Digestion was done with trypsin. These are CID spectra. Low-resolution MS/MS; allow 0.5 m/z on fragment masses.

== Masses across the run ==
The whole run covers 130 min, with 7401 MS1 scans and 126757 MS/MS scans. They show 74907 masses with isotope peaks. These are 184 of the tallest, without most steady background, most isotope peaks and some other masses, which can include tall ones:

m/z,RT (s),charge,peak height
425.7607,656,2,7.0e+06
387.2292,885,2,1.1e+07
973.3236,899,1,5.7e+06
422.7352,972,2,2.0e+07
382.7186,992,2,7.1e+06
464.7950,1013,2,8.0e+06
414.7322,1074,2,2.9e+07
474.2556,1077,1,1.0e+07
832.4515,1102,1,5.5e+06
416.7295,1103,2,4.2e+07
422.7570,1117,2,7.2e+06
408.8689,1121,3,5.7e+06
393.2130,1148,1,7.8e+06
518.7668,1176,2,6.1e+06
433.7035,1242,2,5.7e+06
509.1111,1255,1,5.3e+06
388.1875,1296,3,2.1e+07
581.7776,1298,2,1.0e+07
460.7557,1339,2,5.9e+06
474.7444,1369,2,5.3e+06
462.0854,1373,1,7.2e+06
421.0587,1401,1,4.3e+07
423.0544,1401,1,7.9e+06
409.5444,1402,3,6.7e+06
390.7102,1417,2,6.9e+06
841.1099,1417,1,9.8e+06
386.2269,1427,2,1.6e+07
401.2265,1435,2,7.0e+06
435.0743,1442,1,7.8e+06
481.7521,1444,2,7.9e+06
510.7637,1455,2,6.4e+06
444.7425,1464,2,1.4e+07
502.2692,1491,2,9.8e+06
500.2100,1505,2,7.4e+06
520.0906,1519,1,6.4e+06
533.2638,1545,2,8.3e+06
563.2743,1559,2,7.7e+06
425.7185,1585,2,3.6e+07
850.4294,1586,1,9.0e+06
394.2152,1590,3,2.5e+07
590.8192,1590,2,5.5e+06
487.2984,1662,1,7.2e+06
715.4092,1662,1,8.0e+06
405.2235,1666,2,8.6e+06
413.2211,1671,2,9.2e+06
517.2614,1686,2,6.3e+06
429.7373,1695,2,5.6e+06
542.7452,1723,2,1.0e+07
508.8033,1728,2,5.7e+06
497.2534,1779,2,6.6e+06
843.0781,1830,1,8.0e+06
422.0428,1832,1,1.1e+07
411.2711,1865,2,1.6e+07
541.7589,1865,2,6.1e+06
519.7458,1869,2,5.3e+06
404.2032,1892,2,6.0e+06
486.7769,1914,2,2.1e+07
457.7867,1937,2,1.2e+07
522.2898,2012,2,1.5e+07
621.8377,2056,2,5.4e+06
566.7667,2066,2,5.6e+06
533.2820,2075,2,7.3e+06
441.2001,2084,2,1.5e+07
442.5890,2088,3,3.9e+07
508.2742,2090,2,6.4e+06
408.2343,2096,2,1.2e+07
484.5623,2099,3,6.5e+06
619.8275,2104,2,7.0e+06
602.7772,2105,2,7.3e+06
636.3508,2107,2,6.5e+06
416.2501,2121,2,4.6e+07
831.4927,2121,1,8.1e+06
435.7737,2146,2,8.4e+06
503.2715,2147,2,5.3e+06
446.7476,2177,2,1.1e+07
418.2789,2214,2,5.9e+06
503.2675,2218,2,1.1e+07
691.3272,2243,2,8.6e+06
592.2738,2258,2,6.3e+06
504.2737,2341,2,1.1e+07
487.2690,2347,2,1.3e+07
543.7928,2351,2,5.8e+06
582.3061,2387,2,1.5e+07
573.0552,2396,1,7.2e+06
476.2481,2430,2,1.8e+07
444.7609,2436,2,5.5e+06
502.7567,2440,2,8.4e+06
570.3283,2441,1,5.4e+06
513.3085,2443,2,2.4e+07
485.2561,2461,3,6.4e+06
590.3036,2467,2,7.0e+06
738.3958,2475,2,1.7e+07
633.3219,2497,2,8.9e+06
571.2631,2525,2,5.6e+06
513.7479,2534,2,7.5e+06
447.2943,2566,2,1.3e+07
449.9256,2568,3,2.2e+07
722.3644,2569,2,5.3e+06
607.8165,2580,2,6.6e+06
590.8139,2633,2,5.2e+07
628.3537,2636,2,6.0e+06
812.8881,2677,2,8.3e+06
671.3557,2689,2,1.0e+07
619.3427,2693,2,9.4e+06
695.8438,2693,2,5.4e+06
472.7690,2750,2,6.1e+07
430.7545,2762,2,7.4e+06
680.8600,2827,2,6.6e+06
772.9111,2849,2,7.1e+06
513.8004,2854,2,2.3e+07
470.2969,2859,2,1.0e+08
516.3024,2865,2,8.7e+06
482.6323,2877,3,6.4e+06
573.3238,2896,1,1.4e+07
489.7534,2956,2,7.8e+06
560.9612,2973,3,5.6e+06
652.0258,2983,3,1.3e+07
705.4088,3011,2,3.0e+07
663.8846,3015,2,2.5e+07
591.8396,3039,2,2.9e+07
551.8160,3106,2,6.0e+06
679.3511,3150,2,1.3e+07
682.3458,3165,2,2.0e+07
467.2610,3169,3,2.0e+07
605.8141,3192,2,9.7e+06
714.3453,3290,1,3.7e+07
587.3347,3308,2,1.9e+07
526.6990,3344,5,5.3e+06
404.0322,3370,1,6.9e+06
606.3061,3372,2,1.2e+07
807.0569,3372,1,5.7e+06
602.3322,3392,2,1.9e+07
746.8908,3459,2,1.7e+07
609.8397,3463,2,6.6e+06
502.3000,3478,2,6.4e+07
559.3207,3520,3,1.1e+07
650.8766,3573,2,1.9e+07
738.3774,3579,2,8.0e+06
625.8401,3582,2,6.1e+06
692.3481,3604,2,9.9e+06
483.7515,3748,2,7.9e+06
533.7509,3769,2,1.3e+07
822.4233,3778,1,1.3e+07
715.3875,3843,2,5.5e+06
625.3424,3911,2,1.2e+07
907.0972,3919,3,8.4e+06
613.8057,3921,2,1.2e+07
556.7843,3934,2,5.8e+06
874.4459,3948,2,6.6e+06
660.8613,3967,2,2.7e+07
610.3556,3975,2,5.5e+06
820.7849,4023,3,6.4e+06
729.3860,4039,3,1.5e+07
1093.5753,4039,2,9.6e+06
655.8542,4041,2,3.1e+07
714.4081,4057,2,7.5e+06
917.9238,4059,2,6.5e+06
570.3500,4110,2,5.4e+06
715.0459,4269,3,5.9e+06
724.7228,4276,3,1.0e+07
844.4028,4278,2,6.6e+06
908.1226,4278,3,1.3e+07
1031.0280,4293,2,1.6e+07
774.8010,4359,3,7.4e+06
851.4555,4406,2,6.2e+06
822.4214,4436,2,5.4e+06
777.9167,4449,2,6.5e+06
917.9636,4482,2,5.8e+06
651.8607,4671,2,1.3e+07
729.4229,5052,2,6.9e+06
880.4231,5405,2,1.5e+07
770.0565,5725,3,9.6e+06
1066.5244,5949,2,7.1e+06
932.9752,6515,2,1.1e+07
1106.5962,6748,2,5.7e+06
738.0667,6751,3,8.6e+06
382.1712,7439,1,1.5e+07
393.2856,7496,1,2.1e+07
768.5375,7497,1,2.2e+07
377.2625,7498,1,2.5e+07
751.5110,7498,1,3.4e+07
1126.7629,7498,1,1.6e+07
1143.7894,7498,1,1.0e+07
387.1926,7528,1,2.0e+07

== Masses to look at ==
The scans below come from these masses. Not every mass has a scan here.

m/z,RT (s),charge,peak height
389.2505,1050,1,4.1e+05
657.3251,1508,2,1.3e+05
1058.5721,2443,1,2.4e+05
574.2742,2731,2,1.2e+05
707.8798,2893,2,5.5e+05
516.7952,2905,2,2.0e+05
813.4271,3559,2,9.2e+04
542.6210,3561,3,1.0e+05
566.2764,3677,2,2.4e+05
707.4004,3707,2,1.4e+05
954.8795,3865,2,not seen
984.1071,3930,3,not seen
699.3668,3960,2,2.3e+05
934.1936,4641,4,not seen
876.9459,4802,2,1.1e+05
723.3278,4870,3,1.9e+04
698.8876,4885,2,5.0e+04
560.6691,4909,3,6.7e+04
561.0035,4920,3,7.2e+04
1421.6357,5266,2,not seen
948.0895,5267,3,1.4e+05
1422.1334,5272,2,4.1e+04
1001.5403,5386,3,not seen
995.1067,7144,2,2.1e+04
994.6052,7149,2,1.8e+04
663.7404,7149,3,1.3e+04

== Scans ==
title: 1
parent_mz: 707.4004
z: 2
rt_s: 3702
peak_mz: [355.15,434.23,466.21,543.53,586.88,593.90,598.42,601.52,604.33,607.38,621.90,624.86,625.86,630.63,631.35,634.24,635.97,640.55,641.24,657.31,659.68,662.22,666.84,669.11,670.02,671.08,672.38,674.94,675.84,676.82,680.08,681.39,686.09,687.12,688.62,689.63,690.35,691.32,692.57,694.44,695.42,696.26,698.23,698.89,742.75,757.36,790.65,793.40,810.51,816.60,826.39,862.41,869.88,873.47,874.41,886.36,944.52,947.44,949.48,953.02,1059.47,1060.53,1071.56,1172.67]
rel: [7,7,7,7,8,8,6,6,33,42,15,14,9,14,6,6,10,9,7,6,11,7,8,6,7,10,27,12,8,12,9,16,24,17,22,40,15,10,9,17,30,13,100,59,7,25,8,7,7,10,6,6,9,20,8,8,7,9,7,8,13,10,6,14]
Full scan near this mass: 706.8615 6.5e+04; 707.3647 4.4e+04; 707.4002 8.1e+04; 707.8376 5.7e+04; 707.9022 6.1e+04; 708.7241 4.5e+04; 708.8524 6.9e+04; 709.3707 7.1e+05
First choice: QLIGEGLVGLTGEK 0.90
Explained peaks:
355.15	b3
434.23	y4
586.88	y12++
598.42	b6
604.33	y6
694.44	b7-NH3
698.23	parent-H2O++
793.40	b8-NH3
810.51	b8
816.60	y8
873.47	y9
874.41	y9 M+1
1059.47	y11
1060.53	y11 M+1
1172.67	y12

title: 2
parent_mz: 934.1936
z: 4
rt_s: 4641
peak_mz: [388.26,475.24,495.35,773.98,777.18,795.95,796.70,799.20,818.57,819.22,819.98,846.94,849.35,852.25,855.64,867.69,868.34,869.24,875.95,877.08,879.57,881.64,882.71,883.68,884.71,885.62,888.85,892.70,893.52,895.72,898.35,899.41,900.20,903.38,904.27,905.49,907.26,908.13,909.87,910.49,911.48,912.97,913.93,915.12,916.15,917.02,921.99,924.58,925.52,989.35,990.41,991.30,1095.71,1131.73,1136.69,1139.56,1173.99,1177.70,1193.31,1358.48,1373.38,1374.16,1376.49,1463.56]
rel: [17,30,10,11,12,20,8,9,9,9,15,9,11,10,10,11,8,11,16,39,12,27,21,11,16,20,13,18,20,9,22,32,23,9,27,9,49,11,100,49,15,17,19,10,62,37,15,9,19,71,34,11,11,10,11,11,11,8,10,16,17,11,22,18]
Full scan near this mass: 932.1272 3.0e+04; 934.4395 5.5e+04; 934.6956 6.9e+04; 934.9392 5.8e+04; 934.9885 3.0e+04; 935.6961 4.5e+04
First choice: HTKPGILSMANAGPNTN(deam)GSQFFIC(cam)TVPC(cam)NWLDGK 0.60
Explained peaks:
495.35	y8++
795.95	b16++ or b23+++
849.35	b24+++
916.15	b26+++
925.52	b19++
989.35	y8
990.41	y8 M+1
1136.69	b22++
1177.70	b32+++
1193.31	b23++
1373.38	b26++

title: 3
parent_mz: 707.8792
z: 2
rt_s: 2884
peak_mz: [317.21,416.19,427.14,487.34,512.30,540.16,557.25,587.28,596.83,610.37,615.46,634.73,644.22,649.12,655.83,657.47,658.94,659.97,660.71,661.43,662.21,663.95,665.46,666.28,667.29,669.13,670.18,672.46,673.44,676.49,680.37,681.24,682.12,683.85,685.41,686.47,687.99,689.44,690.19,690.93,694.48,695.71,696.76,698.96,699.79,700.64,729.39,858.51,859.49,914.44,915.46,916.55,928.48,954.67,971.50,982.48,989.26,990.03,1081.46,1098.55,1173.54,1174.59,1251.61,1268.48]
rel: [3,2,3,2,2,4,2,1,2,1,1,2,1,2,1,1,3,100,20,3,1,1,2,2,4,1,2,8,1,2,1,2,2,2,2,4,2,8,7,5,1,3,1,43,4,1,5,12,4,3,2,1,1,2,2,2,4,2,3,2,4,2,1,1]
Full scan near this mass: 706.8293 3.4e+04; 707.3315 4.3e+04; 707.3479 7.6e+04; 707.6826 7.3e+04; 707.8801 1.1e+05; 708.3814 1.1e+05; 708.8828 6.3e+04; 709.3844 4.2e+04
First choice: QISDIENQAVGLK 0.99
Explained peaks:
317.21	y3
427.14	b4-NH3
540.16	b5-NH3
686.47	b6
698.96	parent-H2O++
729.39	y7
858.51	y8
859.49	y8 M+1
982.48	b9-NH3
1081.46	b10-NH3
1173.54	y11
1174.59	y11 M+1

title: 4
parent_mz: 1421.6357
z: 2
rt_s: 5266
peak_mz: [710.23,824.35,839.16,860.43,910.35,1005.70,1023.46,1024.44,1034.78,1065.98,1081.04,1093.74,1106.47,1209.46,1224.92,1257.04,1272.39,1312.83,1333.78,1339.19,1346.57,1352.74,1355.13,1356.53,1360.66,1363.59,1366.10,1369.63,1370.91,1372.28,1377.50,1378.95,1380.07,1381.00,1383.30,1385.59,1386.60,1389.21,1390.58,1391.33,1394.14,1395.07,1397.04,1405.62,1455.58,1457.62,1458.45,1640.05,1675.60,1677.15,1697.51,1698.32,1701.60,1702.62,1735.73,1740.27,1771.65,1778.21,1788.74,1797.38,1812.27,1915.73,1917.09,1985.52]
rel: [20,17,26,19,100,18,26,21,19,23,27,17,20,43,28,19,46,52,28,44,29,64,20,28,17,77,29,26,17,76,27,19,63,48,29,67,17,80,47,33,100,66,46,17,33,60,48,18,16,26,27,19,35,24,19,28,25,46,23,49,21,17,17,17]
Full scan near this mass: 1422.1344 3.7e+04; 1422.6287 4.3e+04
First choice: VSC(cam)YVSDDGAAM(ox)LTFDALAETSEFAR 0.50; alternatively VSC(cam)YVSDDGASMLTFDALAETSEFAR 0.40
The fragments do not clearly separate these candidates.
Explained peaks for the first candidate:
710.23	y6
910.35	y8
1023.46	y9
1024.44	y9 M+1
1209.46	y11
1272.39	b12
1356.53	y12
1372.28	y25++
1385.59	b13
1386.60	b13 M+1
1457.62	y13
1458.45	y13 M+1
1788.74	y16

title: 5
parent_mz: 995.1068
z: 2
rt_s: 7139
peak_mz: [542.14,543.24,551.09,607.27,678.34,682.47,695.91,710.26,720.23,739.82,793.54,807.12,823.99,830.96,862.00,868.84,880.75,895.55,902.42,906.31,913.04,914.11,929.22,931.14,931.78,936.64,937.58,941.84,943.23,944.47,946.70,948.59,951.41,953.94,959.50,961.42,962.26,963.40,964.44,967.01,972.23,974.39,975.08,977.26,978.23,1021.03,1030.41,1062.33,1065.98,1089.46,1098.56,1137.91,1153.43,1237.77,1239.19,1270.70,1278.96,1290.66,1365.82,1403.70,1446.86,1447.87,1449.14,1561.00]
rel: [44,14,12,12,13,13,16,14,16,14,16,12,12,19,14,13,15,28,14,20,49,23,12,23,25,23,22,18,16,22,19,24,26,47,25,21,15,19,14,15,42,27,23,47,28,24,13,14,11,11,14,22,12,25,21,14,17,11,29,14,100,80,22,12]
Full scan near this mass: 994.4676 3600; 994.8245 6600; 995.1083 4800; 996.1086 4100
First choice: unassigned

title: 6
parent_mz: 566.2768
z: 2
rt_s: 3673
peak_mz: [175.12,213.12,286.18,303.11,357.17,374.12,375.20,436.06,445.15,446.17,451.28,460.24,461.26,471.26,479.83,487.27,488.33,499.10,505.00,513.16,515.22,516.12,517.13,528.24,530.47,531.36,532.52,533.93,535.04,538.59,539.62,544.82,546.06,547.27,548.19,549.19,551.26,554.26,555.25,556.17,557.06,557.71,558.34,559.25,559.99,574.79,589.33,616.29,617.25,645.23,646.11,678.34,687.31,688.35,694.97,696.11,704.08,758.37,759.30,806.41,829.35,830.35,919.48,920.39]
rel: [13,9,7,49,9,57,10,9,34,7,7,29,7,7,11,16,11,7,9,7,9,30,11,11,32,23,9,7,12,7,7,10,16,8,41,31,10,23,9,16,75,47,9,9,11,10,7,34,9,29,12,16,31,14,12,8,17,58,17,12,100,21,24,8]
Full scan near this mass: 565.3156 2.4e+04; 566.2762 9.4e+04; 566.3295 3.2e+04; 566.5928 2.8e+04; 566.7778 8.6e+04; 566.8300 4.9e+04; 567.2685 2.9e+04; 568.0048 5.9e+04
First choice: (ac)-MEAAAELAQR 0.99
Explained peaks:
175.12	y1
286.18	y2-NH3
303.11	y2 or b2
357.17	y3-NH3
374.12	b3 or y3
445.15	b4
446.17	b4 M+1
479.83	y9++
487.27	y4
499.10	b5-NH3
516.12	b5
517.13	b5 M+1
557.06	parent-H2O++
616.29	y5
617.25	y5 M+1
645.23	b6
646.11	b6 M+1
687.31	y6
688.35	y6 M+1
758.37	y7
759.30	y7 M+1
829.35	y8 or b8

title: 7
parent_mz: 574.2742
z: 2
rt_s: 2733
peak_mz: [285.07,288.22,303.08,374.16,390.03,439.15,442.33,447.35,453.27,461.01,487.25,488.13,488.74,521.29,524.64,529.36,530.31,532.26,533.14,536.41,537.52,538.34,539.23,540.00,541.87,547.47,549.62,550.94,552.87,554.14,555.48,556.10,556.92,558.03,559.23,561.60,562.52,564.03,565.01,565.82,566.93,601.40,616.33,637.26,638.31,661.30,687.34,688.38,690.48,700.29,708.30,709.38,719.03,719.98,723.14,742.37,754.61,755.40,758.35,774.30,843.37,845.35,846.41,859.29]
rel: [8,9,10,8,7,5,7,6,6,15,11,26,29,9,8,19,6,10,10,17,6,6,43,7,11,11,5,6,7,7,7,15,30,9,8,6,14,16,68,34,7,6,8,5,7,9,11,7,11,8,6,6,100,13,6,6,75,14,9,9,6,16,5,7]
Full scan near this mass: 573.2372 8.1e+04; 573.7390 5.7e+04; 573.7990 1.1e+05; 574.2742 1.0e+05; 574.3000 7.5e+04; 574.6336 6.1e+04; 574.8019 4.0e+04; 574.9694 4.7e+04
Relative to scan 6, the neutral mass is about 15.99 Da heavier. Shared peaks include that scan's y4, y5, y6 and y7. Shifted by that mass: scan 6's b4 to 461.01, b5 to 532.26, b6 to 661.30.
First choice: (ac)-M(ox)EAAAELAQR 0.99
Explained peaks:
285.07	y2-H2O
303.08	y2
374.16	y3
390.03	b3
461.01	b4
487.25	y4
532.26	b5
565.01	parent-H2O++
616.33	y5
661.30	b6
687.34	y6
758.35	y7
774.30	b7
845.35	b8
846.41	b8 M+1

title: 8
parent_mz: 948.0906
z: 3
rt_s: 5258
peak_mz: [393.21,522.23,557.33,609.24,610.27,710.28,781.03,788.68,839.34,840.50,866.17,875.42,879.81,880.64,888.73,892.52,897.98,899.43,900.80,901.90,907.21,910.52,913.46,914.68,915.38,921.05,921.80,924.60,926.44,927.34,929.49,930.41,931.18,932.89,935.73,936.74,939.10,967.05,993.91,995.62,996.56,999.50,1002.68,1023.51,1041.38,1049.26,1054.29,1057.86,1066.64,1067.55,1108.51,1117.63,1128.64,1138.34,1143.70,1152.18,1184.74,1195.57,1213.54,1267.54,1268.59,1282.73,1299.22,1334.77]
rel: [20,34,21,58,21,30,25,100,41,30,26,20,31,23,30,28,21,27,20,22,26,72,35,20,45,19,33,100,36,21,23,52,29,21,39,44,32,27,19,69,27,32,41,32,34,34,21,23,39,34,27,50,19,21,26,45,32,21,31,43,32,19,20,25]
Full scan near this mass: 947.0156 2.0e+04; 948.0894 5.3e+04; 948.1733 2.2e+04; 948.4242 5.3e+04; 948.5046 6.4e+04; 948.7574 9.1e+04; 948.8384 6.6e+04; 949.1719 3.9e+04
First choice: VSC(cam)YVSDDGAAMLSFESLAETSEFAR 0.55; alternatively VSC(cam)YVSDDGAAM(ox)LTFDALAETSEFAR 0.35
The fragments do not clearly separate these candidates.
Explained peaks for the first candidate:
393.21	y3
522.23	y4
609.24	y5 or b5
710.28	y6
839.34	y7
910.52	b17++ or y8
926.44	b8
927.34	b8 M+1
930.41	y17++
967.05	b18++
1002.68	b19++
1023.51	y9
1054.29	b10
1108.51	b21-H2O++ or y21-H2O++
1117.63	y21++ or b21++
1152.18	b22-H2O++
1299.22	b24++
1334.77	b25++

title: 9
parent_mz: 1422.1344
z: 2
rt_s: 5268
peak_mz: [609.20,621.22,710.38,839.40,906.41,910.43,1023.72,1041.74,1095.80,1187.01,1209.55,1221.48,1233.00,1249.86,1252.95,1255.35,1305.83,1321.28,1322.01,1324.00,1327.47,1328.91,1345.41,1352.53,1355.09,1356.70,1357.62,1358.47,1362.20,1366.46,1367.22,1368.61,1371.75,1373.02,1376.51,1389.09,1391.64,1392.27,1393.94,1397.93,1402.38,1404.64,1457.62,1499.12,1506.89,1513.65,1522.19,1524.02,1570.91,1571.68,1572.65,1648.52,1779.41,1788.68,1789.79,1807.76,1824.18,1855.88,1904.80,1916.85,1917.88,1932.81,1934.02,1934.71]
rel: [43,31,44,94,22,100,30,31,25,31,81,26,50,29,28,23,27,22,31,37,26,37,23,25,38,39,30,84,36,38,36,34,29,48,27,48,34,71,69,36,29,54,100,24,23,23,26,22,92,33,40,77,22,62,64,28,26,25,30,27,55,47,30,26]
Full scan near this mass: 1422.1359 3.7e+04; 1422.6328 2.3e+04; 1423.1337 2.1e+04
First choice: VSC(cam)YVSDDGASMLTFDALAETSEFAR picked at isotope +1 0.90; alternatively VSC(cam)YVSDDGAAM(ox)LTFDALAETSEFAR picked at isotope +1 0.10
The fragments do not clearly separate these candidates.
Explained peaks for the first candidate:
609.20	y5 or b5
710.38	y6
839.40	y7
910.43	y8
1209.55	y11
1328.91	y24++
1356.70	y12
1357.62	y12 M+1
1457.62	y13
1570.91	y14
1788.68	y16
1789.79	y16 M+1
1916.85	y18
1932.81	b18

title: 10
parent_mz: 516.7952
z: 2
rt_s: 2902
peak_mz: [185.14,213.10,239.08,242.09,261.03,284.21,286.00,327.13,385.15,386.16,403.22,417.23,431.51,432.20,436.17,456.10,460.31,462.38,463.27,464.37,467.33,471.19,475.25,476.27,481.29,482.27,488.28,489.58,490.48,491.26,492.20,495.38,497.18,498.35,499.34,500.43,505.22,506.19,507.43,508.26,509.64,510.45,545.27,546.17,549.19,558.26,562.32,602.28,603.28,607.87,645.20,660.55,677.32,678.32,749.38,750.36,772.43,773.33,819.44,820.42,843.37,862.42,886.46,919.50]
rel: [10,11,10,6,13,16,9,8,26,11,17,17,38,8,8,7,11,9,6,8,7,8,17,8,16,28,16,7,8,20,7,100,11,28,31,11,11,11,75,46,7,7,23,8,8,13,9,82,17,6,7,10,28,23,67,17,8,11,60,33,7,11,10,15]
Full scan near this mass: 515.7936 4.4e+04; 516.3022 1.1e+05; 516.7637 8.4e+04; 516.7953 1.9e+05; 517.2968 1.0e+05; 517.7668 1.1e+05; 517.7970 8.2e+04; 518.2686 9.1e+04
First choice: IGLFGGGAGVGK 0.98
Explained peaks:
284.21	b3
403.22	a4
460.31	a5 or y11++
488.28	y6 or b5
507.43	parent-H2O++
545.27	y7 or b6
602.28	y8
603.28	y8 M+1
749.38	y9
750.36	y9 M+1
862.42	y10
886.46	b11
919.50	y11

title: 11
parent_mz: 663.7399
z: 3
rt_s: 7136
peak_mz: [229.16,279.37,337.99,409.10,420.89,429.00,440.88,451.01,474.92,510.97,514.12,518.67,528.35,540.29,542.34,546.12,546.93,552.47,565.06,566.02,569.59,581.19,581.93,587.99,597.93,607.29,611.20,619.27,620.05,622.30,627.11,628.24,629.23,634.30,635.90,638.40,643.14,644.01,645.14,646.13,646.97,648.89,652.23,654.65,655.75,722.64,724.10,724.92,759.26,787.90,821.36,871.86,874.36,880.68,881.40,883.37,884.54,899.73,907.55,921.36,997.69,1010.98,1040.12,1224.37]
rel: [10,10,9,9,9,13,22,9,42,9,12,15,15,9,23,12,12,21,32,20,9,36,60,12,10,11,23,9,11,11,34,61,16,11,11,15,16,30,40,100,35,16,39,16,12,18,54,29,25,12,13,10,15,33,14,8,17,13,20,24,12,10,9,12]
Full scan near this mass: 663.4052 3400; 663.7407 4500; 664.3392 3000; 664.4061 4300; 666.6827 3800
First choice: DLAEIPAPILAGIEILLVK picked at isotope +1 0.30
Explained peaks:
229.16	b2
429.00	b4
542.34	b5
581.19	b12++
724.10	y14++
759.26	b15++
880.68	y17++
884.54	y8

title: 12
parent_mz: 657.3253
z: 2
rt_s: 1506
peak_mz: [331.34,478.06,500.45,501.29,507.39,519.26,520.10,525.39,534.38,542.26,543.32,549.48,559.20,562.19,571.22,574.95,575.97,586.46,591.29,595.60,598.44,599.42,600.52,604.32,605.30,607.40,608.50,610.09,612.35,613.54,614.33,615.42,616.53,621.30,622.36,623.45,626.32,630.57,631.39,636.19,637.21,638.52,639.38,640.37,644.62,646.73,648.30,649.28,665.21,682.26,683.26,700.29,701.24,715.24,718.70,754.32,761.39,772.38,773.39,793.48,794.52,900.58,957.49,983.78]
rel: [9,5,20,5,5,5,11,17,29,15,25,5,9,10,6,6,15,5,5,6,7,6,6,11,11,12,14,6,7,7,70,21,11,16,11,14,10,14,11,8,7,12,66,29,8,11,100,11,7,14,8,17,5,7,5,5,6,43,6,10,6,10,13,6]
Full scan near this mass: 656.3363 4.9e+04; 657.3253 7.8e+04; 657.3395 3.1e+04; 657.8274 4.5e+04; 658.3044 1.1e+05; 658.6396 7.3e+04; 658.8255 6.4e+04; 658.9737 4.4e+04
First choice: LDQGQGTPADGVR 0.99
Explained peaks:
331.34	y3
542.26	b5
543.32	y11++
614.33	y6
615.42	y6 M+1
648.30	parent-H2O++
682.26	b7-H2O
700.29	b7
701.24	b7 M+1
754.32	y8-H2O
772.38	y8
773.39	y8 M+1
900.58	y9
957.49	y10

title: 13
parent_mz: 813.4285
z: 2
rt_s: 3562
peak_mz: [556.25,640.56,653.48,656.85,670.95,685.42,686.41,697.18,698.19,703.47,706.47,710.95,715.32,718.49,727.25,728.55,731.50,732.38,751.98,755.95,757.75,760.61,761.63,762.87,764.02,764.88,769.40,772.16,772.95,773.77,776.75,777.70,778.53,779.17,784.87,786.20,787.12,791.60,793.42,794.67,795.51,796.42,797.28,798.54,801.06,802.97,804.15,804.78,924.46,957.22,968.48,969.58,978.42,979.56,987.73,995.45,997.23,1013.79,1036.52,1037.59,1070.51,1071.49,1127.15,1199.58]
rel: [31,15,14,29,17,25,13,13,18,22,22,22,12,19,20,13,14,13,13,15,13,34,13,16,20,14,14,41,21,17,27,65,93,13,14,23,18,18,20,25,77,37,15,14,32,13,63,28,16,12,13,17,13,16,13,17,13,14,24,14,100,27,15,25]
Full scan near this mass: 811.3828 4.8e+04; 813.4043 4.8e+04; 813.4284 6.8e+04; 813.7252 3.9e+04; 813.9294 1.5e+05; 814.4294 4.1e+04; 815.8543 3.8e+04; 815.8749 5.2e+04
First choice: DVVLEPNSALDAVQR 0.99
Explained peaks:
556.25	b5
653.48	b6
706.47	y13++
772.16	y7
804.15	parent-H2O++
1070.51	y10
1071.49	y10 M+1
1199.58	y11

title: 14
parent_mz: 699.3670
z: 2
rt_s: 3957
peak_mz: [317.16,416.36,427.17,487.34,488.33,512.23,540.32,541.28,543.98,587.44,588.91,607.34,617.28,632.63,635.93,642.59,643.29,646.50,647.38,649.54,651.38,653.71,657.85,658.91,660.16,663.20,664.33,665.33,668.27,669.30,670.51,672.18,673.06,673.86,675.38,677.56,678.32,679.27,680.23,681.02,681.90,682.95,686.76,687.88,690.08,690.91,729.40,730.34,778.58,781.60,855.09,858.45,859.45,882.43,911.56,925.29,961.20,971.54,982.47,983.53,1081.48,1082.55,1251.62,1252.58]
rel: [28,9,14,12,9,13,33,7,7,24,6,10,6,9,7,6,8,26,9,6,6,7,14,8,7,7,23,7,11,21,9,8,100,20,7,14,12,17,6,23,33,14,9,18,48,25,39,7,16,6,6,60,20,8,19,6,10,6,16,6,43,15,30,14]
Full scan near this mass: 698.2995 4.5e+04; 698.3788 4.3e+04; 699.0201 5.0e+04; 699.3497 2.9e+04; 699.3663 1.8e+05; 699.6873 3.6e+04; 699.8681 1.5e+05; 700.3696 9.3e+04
Relative to scan 3, the neutral mass is about 17.02 Da lighter. Shared peaks include that scan's y3, y7 and y8. Shifted by that mass: that scan's b6 to 669.30.
First choice: (pyro)-QISDIENQAVGLK 0.99
Explained peaks:
317.16	y3
416.36	y4
427.17	b4
487.34	y5
512.23	a5
540.32	b5
541.28	b5 M+1
543.98	y10++
587.44	y11++
651.38	b6-H2O
669.30	b6
690.08	parent-H2O++
729.40	y7
730.34	y7 M+1
858.45	y8
859.45	y8 M+1
971.54	y9
982.47	b9
983.53	b9 M+1
1081.48	b10
1082.55	b10 M+1
1251.62	b12
1252.58	b12 M+1

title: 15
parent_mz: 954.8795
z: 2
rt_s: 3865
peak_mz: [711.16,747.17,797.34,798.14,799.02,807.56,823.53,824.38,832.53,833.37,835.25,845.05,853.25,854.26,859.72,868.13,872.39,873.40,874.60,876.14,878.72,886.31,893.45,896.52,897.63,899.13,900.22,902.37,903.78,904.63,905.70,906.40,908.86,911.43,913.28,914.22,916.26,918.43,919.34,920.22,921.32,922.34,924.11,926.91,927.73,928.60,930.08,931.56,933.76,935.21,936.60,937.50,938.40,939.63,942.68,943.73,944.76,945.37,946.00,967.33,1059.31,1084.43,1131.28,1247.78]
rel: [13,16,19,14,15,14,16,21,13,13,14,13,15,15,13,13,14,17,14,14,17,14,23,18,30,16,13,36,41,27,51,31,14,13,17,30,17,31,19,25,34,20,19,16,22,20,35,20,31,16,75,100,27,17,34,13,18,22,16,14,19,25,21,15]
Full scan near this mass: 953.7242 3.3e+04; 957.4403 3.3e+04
First choice: MADFDDEEMNMSTFPK picked at isotope +1 0.40
Explained peaks:
824.38	y7 or b7
945.37	parent-H2O++
1084.43	b9 or y9

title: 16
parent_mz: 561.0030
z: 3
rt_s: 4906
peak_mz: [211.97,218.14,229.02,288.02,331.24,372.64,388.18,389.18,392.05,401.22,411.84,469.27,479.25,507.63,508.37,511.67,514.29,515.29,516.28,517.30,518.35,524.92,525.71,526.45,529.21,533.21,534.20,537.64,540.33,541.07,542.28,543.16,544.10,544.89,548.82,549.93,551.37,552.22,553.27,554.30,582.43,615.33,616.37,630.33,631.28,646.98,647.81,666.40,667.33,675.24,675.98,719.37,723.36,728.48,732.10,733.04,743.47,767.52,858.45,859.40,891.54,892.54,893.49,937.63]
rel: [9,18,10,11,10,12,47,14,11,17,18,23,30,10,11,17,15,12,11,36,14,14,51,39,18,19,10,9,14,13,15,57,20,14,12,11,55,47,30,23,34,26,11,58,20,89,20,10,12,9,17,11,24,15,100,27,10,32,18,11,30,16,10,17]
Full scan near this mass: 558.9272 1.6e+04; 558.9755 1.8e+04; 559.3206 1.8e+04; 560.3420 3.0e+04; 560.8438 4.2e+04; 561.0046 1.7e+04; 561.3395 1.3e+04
First choice: KDPIVLGVDILEGIAK picked at isotope +1 0.99
Explained peaks:
218.14	y2
331.24	y3
388.18	y4
389.18	y4 M+1
411.84	b8++
469.27	b9++
479.25	y9++
517.30	y5
518.35	y5 M+1
525.71	b10++
582.43	b11++
630.33	y6
631.28	y6 M+1
646.98	b12++
666.40	b6
675.24	b13++
719.37	y14++
723.36	b7
732.10	b14++
743.47	y7
767.52	b15++
858.45	y8
859.40	y8 M+1

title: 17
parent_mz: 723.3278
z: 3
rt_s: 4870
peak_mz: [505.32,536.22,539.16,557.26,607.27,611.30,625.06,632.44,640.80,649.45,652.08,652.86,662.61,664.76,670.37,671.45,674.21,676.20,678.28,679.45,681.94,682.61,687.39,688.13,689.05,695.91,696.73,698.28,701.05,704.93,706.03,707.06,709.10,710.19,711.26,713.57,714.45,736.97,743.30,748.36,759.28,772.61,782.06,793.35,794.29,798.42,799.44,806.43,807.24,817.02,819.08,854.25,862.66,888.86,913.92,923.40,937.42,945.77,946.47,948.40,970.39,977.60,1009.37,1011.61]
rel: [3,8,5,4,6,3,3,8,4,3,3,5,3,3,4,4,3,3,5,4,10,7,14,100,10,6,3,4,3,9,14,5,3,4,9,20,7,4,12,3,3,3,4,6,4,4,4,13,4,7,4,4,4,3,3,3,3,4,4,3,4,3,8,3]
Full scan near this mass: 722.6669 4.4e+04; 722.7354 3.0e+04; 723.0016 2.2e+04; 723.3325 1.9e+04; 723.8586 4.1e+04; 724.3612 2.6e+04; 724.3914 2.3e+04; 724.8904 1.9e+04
First choice: DNLTLWTSDISEDAAEEMK 0.99
Explained peaks:
536.22	y4
557.26	b5
607.27	y5
678.28	y6
688.13	b12++
713.57	y13++
743.30	b6
793.35	y7
806.43	y14++
1009.37	y9

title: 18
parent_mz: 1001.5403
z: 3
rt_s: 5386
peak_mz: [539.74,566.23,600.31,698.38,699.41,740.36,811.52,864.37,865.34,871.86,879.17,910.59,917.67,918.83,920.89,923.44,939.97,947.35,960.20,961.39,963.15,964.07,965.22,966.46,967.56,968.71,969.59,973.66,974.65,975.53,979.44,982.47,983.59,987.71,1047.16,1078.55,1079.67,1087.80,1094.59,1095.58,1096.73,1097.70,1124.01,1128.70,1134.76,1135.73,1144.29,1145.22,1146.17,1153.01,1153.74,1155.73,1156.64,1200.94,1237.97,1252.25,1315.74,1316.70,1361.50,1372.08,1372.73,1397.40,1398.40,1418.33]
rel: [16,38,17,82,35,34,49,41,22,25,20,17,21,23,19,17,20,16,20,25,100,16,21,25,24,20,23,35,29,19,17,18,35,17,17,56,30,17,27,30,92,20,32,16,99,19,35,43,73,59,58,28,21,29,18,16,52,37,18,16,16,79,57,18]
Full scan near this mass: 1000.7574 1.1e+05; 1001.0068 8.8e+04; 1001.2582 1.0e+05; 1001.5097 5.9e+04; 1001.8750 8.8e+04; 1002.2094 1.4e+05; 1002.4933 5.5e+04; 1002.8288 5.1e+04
First choice: HEITVIGDNVPAPITEFDSGVIPLDILK 0.99
Explained peaks:
539.74	b10++
698.38	y6
699.41	y6 M+1
811.52	y7
879.17	y16++
910.59	y8
917.67	b17++
961.39	b9-H2O
963.15	y18++
979.44	b9
1047.16	b20++
1078.55	b10
1079.67	b10 M+1
1096.73	b21++
1153.01	b22++
1155.73	y22++
1315.74	b25++
1372.08	b26++

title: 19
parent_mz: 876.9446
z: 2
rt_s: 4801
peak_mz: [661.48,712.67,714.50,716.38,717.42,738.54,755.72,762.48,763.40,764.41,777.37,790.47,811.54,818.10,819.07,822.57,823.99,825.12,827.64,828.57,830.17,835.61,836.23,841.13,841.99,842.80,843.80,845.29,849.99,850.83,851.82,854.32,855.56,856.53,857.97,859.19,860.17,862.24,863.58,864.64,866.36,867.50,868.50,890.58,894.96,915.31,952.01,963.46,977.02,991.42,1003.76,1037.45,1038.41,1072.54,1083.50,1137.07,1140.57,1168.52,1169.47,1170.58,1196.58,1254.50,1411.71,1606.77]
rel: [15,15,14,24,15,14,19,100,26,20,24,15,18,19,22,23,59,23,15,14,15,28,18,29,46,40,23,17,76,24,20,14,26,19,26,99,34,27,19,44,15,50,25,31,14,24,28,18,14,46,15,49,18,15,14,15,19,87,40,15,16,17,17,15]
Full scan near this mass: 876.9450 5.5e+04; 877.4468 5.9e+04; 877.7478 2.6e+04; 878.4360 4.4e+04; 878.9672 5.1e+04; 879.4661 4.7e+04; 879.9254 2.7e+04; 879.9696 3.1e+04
First choice: EVLSGVMFQPFEELK 0.90
Explained peaks:
716.38	b7
762.48	y6
763.40	y6 M+1
845.29	b8-H2O
890.58	y7
963.46	a9
991.42	b9
1037.45	y8
1038.41	y8 M+1
1168.52	y9
1169.47	y9 M+1
1411.71	y12
1606.77	b14

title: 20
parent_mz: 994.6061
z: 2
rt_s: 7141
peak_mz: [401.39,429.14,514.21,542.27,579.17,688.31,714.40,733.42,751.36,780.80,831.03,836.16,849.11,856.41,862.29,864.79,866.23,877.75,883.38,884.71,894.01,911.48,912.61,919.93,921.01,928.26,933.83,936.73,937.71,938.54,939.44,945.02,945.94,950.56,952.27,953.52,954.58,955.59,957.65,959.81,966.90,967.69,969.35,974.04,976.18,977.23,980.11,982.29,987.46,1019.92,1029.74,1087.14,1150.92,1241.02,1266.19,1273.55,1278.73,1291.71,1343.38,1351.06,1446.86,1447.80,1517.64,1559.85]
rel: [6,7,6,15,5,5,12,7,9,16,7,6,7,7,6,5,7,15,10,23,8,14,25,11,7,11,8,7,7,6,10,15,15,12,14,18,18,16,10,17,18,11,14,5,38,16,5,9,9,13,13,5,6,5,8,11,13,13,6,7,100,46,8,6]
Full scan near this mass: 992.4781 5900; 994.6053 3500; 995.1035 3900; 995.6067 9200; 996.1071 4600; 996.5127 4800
First choice: DLAEIPAPILAGIEILLVK 0.90
Explained peaks:
429.14	b4
514.21	a5
542.27	b5
714.40	y6
780.80	y15++
836.16	y16-H2O++
884.71	y8
928.26	y18-H2O++
955.59	y9
1278.73	y12
1446.86	y14
1447.80	y14 M+1
1559.85	y15

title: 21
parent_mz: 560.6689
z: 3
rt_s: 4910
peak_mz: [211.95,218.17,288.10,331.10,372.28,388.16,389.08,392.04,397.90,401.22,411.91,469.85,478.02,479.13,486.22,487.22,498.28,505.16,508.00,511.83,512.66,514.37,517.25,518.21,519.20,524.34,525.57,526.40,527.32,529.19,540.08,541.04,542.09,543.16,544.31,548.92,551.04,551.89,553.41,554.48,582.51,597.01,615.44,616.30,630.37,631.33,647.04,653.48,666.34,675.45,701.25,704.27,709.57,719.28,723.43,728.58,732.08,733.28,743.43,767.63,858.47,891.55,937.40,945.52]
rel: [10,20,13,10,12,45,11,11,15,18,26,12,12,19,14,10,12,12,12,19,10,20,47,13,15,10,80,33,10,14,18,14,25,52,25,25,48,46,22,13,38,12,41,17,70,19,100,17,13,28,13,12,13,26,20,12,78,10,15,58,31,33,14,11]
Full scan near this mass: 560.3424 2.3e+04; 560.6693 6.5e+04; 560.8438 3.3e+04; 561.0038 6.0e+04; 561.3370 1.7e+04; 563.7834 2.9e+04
First choice: KDPIVLGVDILEGIAK 0.99
Explained peaks:
218.17	y2
331.10	y3
372.28	y7++
388.16	y4
389.08	y4 M+1
411.91	b8++
508.00	y10++
517.25	y5
518.21	y5 M+1
525.57	b10++
553.41	b5
582.51	b11++
630.37	y6
631.33	y6 M+1
647.04	b12++
666.34	b6 or b13-H2O++
675.45	b13++
723.43	b7
732.08	b14++
743.43	y7
767.63	b15++
858.47	y8

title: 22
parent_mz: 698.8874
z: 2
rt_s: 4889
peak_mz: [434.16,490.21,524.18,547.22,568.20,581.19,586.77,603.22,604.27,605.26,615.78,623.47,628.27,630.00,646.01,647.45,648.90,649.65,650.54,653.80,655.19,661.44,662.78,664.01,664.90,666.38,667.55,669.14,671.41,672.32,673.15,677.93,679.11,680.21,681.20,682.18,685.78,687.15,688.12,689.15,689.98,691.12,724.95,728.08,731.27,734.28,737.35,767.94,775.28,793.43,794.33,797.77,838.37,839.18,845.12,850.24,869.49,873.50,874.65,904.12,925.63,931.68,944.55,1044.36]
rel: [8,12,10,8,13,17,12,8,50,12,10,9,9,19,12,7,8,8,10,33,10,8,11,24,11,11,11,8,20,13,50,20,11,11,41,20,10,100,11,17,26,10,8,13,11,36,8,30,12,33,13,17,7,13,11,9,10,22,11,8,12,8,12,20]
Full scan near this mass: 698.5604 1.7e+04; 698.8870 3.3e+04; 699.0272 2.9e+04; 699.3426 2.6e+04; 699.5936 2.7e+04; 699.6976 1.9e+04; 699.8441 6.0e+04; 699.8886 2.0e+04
Against scan 1, this peptide measures about 17.03 Da lighter. Shared peaks include scan 1's y4, y6 and y9. Moved by the same mass: scan 1's b6 to 581.19, b8 to 793.43.
First choice: (pyro)-QLIGEGLVGLTGEK 0.90
Explained peaks:
434.16	y4
524.18	b5
547.22	y5
581.19	b6
604.27	y6
605.26	y6 M+1
689.98	parent-H2O++
793.43	b8
794.33	b8 M+1
873.50	y9
874.65	y9 M+1

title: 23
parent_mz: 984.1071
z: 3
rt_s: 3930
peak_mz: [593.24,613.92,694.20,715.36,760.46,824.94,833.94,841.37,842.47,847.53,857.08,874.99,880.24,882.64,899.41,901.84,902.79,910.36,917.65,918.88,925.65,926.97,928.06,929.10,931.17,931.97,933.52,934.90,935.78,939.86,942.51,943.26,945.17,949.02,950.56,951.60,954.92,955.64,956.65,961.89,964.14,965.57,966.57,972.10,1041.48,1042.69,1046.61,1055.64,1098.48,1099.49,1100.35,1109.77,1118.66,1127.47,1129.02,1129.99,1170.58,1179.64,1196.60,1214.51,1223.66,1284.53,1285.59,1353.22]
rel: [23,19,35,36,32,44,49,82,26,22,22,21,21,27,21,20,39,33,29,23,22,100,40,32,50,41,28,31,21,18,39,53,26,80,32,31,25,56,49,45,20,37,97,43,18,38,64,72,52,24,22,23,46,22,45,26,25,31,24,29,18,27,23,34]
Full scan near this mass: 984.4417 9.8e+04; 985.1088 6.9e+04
First choice: SAAEAERPGSSGSGSTSFWGSIFTSSEDR 0.90
Explained peaks:
593.24	y5
613.92	b14-H2O++
694.20	y6
715.36	b7
760.46	b17++
833.94	b18++
841.37	y7
842.47	y7 M+1
882.64	y16++
926.97	b19++
954.92	y18++
955.64	b20++
1041.48	y9
1055.64	b22++
1098.48	y10
1099.49	y10 M+1
1118.66	y22++
1129.02	b23++
1170.58	b24-H2O++ or b13-NH3
1179.64	b24++
1196.60	y23++
1214.51	b25-NH3++ or b25-H2O++
1284.53	y11
1285.59	y11 M+1

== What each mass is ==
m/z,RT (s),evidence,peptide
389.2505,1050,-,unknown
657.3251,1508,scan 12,LDQGQGTPADGVR
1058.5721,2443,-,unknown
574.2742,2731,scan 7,(ac)-M(ox)EAAAELAQR
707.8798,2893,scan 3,QISDIENQAVGLK
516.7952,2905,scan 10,IGLFGGGAGVGK
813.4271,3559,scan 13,DVVLEPNSALDAVQR
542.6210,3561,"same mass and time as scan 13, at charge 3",DVVLEPNSALDAVQR
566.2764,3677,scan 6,(ac)-MEAAAELAQR
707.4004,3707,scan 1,QLIGEGLVGLTGEK
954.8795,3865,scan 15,MADFDDEEMNMSTFPK picked at isotope +1 (only a guess)
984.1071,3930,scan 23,SAAEAERPGSSGSGSTSFWGSIFTSSEDR
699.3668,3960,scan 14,(pyro)-QISDIENQAVGLK
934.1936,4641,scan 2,HTKPGILSMANAGPNTN(deam)GSQFFIC(cam)TVPC(cam)NWLDGK (uncertain)
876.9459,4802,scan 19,EVLSGVMFQPFEELK
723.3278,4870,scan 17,DNLTLWTSDISEDAAEEMK
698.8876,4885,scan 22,(pyro)-QLIGEGLVGLTGEK
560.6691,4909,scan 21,KDPIVLGVDILEGIAK
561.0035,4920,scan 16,KDPIVLGVDILEGIAK picked at isotope +1
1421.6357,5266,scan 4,VSC(cam)YVSDDGAAM(ox)LTFDALAETSEFAR (only a guess)
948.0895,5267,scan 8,VSC(cam)YVSDDGAAMLSFESLAETSEFAR (uncertain)
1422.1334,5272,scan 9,VSC(cam)YVSDDGASMLTFDALAETSEFAR picked at isotope +1
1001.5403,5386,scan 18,HEITVIGDNVPAPITEFDSGVIPLDILK
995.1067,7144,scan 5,unknown
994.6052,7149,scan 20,DLAEIPAPILAGIEILLVK
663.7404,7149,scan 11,DLAEIPAPILAGIEILLVK picked at isotope +1 (only a guess)